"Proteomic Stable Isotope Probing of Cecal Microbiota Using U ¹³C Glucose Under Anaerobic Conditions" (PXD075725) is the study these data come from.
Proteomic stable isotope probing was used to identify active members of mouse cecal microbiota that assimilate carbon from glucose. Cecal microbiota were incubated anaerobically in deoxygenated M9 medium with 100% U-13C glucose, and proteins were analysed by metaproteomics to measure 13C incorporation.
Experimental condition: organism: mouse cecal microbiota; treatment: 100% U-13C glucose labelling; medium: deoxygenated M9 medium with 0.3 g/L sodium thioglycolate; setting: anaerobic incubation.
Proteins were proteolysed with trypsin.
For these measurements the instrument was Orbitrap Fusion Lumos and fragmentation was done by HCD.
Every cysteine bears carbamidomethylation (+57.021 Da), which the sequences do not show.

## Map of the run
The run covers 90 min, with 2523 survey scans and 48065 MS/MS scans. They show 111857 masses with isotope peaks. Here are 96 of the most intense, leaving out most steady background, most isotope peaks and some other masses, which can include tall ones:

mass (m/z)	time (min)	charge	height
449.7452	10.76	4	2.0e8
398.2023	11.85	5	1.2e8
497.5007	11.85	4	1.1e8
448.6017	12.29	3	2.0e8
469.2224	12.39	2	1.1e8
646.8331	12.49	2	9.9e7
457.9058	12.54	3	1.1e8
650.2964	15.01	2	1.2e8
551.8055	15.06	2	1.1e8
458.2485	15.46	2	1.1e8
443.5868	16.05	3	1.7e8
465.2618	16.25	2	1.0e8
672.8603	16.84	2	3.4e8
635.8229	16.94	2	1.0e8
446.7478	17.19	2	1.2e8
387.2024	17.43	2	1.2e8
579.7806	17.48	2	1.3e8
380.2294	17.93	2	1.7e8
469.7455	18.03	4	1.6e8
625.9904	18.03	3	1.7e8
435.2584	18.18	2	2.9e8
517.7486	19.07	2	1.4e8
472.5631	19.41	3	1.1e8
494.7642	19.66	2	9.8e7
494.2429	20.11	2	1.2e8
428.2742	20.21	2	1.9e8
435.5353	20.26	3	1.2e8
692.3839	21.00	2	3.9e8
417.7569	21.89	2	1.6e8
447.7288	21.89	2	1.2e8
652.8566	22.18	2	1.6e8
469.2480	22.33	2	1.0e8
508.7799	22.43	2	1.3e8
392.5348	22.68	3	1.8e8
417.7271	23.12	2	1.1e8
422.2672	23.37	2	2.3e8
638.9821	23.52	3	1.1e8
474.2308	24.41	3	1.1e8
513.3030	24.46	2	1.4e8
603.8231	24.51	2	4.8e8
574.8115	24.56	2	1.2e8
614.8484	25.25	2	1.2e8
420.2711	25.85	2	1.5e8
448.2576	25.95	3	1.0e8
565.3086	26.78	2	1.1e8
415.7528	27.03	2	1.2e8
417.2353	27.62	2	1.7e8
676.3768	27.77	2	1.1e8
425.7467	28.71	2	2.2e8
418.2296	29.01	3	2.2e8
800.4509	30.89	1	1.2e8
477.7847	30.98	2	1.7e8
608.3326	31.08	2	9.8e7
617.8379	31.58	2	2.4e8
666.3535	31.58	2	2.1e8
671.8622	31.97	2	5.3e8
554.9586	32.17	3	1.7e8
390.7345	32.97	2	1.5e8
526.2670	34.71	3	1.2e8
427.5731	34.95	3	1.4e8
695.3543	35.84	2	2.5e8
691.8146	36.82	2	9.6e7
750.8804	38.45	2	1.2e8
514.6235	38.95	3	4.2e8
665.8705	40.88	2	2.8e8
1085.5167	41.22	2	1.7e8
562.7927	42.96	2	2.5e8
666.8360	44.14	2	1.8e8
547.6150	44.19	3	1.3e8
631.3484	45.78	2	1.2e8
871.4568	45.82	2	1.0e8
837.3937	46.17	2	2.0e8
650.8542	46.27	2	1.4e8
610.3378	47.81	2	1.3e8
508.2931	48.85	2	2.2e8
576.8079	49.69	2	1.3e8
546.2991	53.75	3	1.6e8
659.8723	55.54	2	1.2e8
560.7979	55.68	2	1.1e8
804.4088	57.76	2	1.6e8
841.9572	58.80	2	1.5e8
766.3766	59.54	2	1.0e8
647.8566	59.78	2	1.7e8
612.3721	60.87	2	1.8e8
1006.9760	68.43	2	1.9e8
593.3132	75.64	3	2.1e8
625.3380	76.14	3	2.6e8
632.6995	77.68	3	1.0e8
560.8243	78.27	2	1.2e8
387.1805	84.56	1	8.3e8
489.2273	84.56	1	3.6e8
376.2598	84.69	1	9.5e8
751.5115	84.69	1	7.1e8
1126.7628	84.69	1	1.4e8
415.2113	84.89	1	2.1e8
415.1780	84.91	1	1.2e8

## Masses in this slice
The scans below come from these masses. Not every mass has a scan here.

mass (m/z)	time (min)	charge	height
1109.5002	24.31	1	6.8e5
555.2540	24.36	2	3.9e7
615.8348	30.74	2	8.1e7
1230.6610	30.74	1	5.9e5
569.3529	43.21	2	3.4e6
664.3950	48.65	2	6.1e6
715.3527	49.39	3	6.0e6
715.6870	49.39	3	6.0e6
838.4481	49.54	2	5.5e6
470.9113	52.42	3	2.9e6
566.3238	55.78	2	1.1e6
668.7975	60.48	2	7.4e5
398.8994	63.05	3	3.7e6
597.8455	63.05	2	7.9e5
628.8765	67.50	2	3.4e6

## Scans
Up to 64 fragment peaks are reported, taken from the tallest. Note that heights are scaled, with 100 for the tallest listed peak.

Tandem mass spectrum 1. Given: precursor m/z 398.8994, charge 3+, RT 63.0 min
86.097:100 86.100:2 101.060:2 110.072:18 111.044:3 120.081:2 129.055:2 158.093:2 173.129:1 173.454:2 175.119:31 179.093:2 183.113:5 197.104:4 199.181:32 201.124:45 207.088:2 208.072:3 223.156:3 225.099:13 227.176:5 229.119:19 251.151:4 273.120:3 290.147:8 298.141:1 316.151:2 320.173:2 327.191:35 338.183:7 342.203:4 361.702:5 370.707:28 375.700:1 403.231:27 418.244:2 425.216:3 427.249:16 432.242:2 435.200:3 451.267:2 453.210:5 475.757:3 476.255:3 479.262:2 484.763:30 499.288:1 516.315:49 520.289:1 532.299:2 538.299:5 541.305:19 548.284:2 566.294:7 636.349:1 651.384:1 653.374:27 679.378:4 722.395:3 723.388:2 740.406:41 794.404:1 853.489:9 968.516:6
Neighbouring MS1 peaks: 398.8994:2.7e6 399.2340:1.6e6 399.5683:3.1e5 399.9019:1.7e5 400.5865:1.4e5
Leading candidate: ILDLSHLLDR - 99%
Peak assignments: 86.10 [Imm-L/I], 110.07 [Imm-H], 158.09 [y1-NH3], 173.13 [int(LS-CO)], 175.12 [y1], 183.11 [int(LS-H2O)], 197.10 [int(SH-CO)], 199.18 [a2], 201.12 [int(LS)], 207.09 [int(SH-H2O)], 223.16 [int(HL-CO)], 225.10 [int(SH)], 227.18 [b2], 229.12 [int(LD)], 251.15 [int(HL)], 273.12 [y2-NH3], 290.15 [y2], 298.14 [int(DLS-H2O)], 316.15 [int(DLS)], 320.17 [int(LSH-H2O)], 327.19 [y5²⁺], 338.18 [int(LSH)], 342.20 [b3], 361.70 [y6-H2O²⁺], 370.71 [y6²⁺], 403.23 [y3], 418.24 [y7-H2O²⁺], 427.25 [y7²⁺], 451.27 [int(LSHL)], 453.21 [int(DLSH)], 475.76 [y8-H2O²⁺], 476.26 [y8-H2O²⁺ iso1], 479.26 [int(HLLD)], 484.76 [y8²⁺], 499.29 [y4-NH3], 516.32 [y4], 532.30 [y9-H2O²⁺], 541.31 [y9²⁺], 636.35 [y5-NH3], 651.38 [a6], 653.37 [y5], 679.38 [b6], 722.40 [y6-H2O], 740.41 [y6], 853.49 [y7], 968.52 [y8]

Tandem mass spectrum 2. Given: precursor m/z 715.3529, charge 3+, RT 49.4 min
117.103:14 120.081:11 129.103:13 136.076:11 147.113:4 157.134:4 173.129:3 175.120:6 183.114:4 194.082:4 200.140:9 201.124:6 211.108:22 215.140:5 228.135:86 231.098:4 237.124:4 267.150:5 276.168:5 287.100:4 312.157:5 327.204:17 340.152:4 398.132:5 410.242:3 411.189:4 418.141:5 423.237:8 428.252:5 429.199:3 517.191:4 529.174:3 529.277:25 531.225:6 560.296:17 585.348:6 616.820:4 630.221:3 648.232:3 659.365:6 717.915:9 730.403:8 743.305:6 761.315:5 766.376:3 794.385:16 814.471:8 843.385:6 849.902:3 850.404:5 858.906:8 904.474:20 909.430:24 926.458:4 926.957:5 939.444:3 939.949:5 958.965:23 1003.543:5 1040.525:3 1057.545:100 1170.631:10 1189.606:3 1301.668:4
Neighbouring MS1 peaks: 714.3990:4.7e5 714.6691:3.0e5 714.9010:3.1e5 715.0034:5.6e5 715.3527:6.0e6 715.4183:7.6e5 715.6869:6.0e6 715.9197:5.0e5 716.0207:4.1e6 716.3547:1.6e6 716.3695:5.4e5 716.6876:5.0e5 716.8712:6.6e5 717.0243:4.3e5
Leading candidate: VQVTEGGGDMLPTEAVHFTR - 99%
Peak assignments: 120.08 [Imm-F], 173.13 [int(VT-CO)], 175.12 [y1], 183.11 [int(VT-H2O)], 200.14 [a2], 201.12 [int(VT)], 211.11 [b2-NH3], 228.14 [b2], 231.10 [int(TE)], 276.17 [y2], 287.10 [int(GGGD)], 327.20 [b3], 410.24 [b4-H2O], 423.24 [y3], 428.25 [b4], 529.28 [y9²⁺], 560.30 [y4], 659.37 [y5], 730.40 [y6], 794.39 [y15²⁺], 843.39 [b9], 849.90 [y16-H2O²⁺], 850.40 [y16-H2O²⁺ iso1], 858.91 [y16²⁺], 909.43 [y17²⁺], 958.97 [y18²⁺], 1040.53 [y9-NH3], 1057.55 [y9], 1170.63 [y10], 1301.67 [y11]

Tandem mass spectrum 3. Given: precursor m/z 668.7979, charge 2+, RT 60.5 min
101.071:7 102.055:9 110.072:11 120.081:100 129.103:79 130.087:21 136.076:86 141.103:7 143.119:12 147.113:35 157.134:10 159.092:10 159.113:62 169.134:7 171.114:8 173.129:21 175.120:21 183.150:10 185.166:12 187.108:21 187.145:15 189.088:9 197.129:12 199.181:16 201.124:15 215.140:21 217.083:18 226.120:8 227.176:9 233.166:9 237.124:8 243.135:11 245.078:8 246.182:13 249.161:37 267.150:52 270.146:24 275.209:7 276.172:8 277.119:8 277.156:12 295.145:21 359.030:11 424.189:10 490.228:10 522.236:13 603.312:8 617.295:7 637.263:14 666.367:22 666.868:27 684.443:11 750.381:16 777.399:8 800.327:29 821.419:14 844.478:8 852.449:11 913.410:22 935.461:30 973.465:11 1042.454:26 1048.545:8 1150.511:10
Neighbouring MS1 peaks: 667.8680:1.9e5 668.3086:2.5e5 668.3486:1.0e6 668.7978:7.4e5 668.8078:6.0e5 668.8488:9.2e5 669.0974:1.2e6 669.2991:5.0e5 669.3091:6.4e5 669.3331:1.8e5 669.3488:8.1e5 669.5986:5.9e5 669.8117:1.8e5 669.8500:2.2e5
Leading candidate: FFELYDEMSR - 99%
Peak assignments: 102.06 [Imm-E], 120.08 [Imm-F], 136.08 [Imm-Y], 175.12 [y1], 267.15 [a2], 295.15 [b2], 424.19 [b3], 522.24 [y4], 637.26 [y5], 800.33 [y6], 913.41 [y7], 1042.45 [y8]
Probable co-eluting peptide: SSLINAFIGEER, 2+, precursor 668.35. Ions: 490.23 [y4], 603.31 [y5], 750.38 [y6], 821.42 [y7], 935.46 [y8], 1048.55 [y9]

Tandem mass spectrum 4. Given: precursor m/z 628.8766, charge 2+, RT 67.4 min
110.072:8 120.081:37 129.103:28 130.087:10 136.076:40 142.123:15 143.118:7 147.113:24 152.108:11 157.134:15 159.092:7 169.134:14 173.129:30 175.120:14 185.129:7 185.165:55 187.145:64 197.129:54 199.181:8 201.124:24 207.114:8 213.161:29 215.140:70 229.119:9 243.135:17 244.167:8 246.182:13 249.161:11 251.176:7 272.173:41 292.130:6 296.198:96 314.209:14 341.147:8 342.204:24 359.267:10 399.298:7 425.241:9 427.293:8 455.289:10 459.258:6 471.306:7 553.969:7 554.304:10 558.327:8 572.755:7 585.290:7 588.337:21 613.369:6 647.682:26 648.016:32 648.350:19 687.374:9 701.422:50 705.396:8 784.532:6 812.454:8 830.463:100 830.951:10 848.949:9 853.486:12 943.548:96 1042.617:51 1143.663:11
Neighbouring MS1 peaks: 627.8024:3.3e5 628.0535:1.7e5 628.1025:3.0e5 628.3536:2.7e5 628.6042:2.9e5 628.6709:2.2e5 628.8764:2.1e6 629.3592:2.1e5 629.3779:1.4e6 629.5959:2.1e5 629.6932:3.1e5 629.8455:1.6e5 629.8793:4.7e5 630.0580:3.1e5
Leading candidate: LTVLELNDLVK - 99%
Peak assignments: 129.10 [y1-H2O], 130.09 [y1-NH3], 147.11 [y1], 173.13 [int(TV-CO)], 185.17 [int(VL-CO)], 187.15 [a2], 197.13 [b2-H2O], 201.12 [int(TV)], 213.16 [int(VL)], 215.14 [b2], 229.12 [int(DL)], 243.14 [int(LE)], 246.18 [y2], 296.20 [b3-H2O], 314.21 [b3], 342.20 [int(VLE)], 359.27 [y3], 399.30 [a4], 427.29 [b4], 455.29 [int(VLEL)], 588.34 [y5], 701.42 [y6], 812.45 [y7-H2O], 830.46 [y7], 943.55 [y8], 1042.62 [y9], 1143.66 [y10]

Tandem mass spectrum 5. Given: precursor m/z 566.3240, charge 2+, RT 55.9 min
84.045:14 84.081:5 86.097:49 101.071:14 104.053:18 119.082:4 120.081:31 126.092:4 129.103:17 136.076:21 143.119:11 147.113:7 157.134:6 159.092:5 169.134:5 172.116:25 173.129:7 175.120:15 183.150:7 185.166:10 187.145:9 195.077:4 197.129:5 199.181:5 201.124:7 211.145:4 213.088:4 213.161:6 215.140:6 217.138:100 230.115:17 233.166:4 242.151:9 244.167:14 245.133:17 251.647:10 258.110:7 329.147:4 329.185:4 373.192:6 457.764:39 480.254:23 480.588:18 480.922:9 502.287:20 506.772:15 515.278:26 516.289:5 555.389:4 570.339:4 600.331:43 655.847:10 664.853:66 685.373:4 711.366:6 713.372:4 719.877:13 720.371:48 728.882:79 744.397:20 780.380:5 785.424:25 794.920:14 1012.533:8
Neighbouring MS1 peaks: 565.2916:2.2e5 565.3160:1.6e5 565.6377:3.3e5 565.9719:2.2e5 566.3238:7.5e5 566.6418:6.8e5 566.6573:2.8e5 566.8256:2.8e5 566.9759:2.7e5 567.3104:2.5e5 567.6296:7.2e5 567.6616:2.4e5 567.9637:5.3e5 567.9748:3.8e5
Leading candidate: DSFNIVVIPK - 90%
Peak assignments: 84.08 [Imm-K-NH3], 86.10 [Imm-L/I], 120.08 [Imm-F], 129.10 [y1-H2O], 147.11 [y1], 244.17 [y2], 555.39 [y5]

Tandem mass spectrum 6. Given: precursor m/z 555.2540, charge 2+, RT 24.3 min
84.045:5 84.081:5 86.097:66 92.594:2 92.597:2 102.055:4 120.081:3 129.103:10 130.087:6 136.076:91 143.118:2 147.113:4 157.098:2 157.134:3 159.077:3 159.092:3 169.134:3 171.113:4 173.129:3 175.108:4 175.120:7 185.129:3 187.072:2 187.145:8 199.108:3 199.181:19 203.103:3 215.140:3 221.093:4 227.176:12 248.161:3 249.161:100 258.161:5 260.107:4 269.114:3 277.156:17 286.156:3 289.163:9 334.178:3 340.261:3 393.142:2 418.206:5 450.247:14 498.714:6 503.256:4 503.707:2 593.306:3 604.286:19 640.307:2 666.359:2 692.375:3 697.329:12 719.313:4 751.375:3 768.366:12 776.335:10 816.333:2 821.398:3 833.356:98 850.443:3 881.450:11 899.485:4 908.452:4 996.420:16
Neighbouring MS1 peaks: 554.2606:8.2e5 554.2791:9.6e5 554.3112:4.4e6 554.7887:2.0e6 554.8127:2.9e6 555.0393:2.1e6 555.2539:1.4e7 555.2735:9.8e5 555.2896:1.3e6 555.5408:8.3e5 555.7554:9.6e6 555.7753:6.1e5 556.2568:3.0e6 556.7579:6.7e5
Leading candidate: LYGGDWENR - 99%
Peak assignments: 84.05 [Imm-E-H2O], 86.10 [Imm-L/I], 102.06 [Imm-E], 136.08 [Imm-Y], 159.09 [Imm-W], 175.12 [y1], 221.09 [int(YG)], 249.16 [a2], 277.16 [b2], 289.16 [y2], 334.18 [b3], 393.14 [int(YGGD)], 418.21 [y3], 498.71 [y8²⁺], 604.29 [y4], 719.31 [y5], 776.34 [y6], 816.33 [y7-NH3], 833.36 [y7], 996.42 [y8]

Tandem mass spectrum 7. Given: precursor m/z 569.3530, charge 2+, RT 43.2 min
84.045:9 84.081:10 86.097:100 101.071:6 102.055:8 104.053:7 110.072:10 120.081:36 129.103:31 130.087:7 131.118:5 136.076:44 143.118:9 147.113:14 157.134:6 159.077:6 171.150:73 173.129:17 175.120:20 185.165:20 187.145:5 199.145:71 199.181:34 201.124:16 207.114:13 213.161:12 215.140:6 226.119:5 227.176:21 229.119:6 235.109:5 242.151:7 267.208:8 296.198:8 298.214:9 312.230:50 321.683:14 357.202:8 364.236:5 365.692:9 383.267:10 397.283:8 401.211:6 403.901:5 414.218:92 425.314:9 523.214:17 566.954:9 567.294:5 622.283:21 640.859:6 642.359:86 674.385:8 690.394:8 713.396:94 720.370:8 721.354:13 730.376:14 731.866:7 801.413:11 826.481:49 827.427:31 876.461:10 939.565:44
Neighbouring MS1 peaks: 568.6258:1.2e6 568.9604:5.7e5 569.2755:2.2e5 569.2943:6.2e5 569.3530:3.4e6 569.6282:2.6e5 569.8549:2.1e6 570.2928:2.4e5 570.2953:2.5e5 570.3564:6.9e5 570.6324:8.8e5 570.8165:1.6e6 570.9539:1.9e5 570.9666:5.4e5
Leading candidate: VVLIAPEQLR - 99%
Peak assignments: 84.05 [Imm-E-H2O], 86.10 [Imm-L/I], 101.07 [Imm-Q], 102.06 [Imm-E], 171.15 [a2], 175.12 [y1], 185.17 [int(VL-CO)], 199.15 [b2], 199.18 [int(LI-CO)], 213.16 [int(VL)], 227.18 [int(LI)], 242.15 [int(QL)], 298.21 [int(LIA)], 312.23 [b3], 321.68 [y5²⁺], 357.20 [y6²⁺], 397.28 [int(VLIA)], 425.31 [b4], 642.36 [y5], 713.40 [y6], 826.48 [y7], 939.57 [y8]

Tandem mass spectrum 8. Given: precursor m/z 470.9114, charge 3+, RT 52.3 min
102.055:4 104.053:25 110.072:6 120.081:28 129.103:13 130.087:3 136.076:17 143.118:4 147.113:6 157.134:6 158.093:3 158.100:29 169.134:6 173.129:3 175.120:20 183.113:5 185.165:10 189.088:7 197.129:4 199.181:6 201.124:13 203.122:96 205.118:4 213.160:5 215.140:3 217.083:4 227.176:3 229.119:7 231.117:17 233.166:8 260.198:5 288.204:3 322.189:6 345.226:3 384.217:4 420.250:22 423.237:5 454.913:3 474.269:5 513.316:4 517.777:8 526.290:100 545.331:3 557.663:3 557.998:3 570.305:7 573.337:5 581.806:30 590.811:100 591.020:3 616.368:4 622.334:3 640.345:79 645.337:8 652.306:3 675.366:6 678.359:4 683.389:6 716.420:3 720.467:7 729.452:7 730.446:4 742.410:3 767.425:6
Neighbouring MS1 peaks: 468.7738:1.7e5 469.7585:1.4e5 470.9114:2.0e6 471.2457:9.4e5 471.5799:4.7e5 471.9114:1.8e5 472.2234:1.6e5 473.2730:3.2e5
Leading candidate: MVEPDRIFTFR - 99%
Peak assignments: 102.06 [Imm-E], 104.05 [Imm-M], 120.08 [Imm-F], 158.09 [y1-NH3], 175.12 [y1], 201.12 [int(VE-CO)], 203.12 [a2], 229.12 [int(VE)], 231.12 [b2], 322.19 [y2], 420.25 [y6²⁺], 423.24 [y3], 517.78 [y8-NH3²⁺], 526.29 [y8²⁺], 570.31 [y4], 581.81 [y9-H2O²⁺], 590.81 [y9²⁺], 640.35 [y10²⁺], 683.39 [y5]

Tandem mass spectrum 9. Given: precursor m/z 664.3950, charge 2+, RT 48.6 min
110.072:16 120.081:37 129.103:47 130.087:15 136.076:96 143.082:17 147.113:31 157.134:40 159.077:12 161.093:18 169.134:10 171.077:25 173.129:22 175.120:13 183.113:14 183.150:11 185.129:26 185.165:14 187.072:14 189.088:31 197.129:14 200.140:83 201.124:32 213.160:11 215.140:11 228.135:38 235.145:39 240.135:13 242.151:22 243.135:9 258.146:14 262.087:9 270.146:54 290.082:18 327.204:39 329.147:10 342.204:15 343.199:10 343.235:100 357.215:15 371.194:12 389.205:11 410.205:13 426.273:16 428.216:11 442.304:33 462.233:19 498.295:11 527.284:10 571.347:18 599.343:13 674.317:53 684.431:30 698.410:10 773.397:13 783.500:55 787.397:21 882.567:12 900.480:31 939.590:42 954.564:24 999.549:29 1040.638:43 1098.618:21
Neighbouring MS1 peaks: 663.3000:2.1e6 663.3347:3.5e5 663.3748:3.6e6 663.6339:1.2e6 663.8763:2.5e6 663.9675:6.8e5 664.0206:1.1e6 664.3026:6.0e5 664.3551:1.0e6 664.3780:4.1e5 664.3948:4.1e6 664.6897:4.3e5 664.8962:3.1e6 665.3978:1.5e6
Leading candidate: STVTGVVLEVPVK - 99%
Peak assignments: 129.10 [y1-H2O], 130.09 [y1-NH3], 147.11 [y1], 161.09 [a2], 171.08 [b2-H2O], 189.09 [b2], 240.14 [int(VTG-H2O)], 258.15 [int(VTG)], 270.15 [b3-H2O], 342.20 [int(VLE)], 343.24 [y3], 357.22 [int(VTGV)], 371.19 [b4-H2O], 389.21 [b4], 428.22 [b5-H2O], 442.30 [y4], 527.28 [b6-H2O], 571.35 [y5], 684.43 [y6], 783.50 [y7], 882.57 [y8], 939.59 [y9], 1040.64 [y10]
Probable co-eluting peptide: NIVVLLPDTGER, 2+, precursor 663.37. Ions: 175.12 [y1], 228.14 [b2], 327.20 [b3], 426.27 [b4], 462.23 [y4], 674.32 [y6], 787.40 [y7], 900.48 [y8], 999.55 [y9], 1098.62 [y10]

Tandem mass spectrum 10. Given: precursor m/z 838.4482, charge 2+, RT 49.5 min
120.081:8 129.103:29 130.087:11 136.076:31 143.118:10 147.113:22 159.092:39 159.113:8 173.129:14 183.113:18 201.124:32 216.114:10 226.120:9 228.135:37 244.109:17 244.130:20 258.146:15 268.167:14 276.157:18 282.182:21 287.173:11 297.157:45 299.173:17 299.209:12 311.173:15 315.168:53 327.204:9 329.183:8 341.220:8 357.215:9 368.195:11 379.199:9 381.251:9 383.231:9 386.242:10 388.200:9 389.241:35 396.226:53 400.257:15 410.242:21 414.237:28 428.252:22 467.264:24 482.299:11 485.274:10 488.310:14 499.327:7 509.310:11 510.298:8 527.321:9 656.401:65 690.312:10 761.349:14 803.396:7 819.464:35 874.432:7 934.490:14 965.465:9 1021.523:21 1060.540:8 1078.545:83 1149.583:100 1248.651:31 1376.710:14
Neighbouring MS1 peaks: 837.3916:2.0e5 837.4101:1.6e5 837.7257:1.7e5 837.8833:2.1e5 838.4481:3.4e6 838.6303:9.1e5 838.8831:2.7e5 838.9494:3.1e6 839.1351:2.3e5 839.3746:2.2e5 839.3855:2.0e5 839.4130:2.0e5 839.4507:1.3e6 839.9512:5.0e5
Leading candidate: ISVGAVAGSDYPAVIEK - 99%
Peak assignments: 129.10 [y1-H2O], 130.09 [y1-NH3], 136.08 [Imm-Y], 147.11 [y1], 173.13 [a2], 183.11 [b2-H2O], 201.12 [b2], 226.12 [int(SVG-H2O)], 228.14 [int(VGA)], 244.13 [int(SVG)], 258.15 [y2-H2O], 268.17 [int(PAV)], 276.16 [y2], 282.18 [b3-H2O], 299.17 [int(GAVA)], 315.17 [int(SVGA)], 327.20 [int(VGAV)], 357.22 [b4], 381.25 [int(PAVI)], 389.24 [y3], 400.26 [a5], 410.24 [b5-H2O], 428.25 [b5], 488.31 [y4], 499.33 [a6], 509.31 [b6-H2O], 510.30 [int(PAVIE)], 527.32 [b6], 656.40 [y6], 819.46 [y7], 934.49 [y8], 1021.52 [y9], 1060.54 [y10-H2O], 1078.55 [y10], 1149.58 [y11], 1248.65 [y12], 1376.71 [y14]

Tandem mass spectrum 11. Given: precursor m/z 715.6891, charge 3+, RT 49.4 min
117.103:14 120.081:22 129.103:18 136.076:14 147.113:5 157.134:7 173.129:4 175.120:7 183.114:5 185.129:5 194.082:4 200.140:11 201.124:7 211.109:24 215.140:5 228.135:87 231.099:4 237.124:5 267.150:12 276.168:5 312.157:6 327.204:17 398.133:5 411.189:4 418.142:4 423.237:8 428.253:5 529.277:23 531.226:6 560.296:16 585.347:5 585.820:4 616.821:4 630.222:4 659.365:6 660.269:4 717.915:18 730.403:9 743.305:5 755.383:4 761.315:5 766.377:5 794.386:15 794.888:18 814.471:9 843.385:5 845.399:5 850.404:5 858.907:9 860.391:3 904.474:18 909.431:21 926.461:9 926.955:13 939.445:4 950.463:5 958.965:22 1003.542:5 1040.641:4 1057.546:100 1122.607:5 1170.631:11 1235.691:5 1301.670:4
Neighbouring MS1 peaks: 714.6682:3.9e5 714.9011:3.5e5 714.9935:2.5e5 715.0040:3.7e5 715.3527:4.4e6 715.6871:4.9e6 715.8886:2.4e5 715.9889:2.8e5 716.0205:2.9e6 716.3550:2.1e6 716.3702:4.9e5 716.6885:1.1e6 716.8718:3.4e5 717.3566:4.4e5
Leading candidate: VQVTEGGGDMLPTEAVHFTR as its M+1 isotope - 99%
Peak assignments: 120.08 [Imm-F], 173.13 [int(VT-CO)], 175.12 [y1], 183.11 [int(VT-H2O)], 200.14 [a2], 201.12 [int(VT)], 211.11 [b2-NH3], 228.14 [b2], 231.10 [int(TE)], 276.17 [y2], 327.20 [b3], 423.24 [y3], 428.25 [b4], 529.28 [y9²⁺], 560.30 [y4], 585.82 [y10²⁺], 659.37 [y5], 730.40 [y6], 794.39 [y15²⁺], 794.89 [y15²⁺ iso1], 843.39 [b9], 858.91 [y16²⁺], 909.43 [y17²⁺], 958.97 [y18²⁺], 1057.55 [y9], 1170.63 [y10], 1301.67 [y11]

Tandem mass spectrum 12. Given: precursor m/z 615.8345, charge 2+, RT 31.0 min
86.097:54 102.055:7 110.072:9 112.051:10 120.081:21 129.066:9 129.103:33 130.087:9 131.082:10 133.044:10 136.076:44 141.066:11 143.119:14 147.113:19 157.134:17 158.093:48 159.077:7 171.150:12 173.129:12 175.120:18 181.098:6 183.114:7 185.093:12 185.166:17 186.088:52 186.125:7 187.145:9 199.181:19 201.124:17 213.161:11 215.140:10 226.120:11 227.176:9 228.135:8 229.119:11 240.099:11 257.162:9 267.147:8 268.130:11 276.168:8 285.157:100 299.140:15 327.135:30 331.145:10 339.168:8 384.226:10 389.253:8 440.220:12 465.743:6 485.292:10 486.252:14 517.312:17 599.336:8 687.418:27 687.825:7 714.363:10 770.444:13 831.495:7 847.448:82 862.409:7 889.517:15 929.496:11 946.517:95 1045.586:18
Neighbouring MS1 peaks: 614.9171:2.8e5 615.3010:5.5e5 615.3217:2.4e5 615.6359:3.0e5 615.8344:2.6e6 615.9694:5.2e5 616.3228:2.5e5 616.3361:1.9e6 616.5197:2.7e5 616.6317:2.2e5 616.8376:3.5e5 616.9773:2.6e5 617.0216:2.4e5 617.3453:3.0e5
Leading candidate: NAVVCAVQLTR - 99%
Peak assignments: 86.10 [Imm-L/I], 133.04 [Imm-C(cam)], 158.09 [a2], 175.12 [y1], 186.09 [b2], 187.15 [int(LT-CO)], 215.14 [int(LT)], 228.14 [int(VQ)], 257.16 [a3], 267.15 [b3-H2O], 268.13 [b3-NH3], 276.17 [y2], 285.16 [b3], 331.15 [int(VCA)], 384.23 [b4], 389.25 [y3], 517.31 [y4], 687.42 [y6], 714.36 [b7], 847.45 [y7], 929.50 [y8-NH3], 946.52 [y8], 1045.59 [y9]

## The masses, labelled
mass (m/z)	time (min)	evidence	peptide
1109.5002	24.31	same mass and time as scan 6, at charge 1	LYGGDWENR
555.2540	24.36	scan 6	LYGGDWENR
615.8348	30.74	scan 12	NAVVCAVQLTR
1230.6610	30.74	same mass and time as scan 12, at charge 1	NAVVCAVQLTR
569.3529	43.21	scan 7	VVLIAPEQLR
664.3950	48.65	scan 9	STVTGVVLEVPVK
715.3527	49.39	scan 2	VQVTEGGGDMLPTEAVHFTR
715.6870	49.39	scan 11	VQVTEGGGDMLPTEAVHFTR as its M+1 isotope
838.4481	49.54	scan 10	ISVGAVAGSDYPAVIEK
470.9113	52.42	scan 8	MVEPDRIFTFR
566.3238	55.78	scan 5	DSFNIVVIPK
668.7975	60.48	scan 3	FFELYDEMSR
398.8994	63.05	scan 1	ILDLSHLLDR
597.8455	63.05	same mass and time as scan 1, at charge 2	ILDLSHLLDR
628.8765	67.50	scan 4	LTVLELNDLVK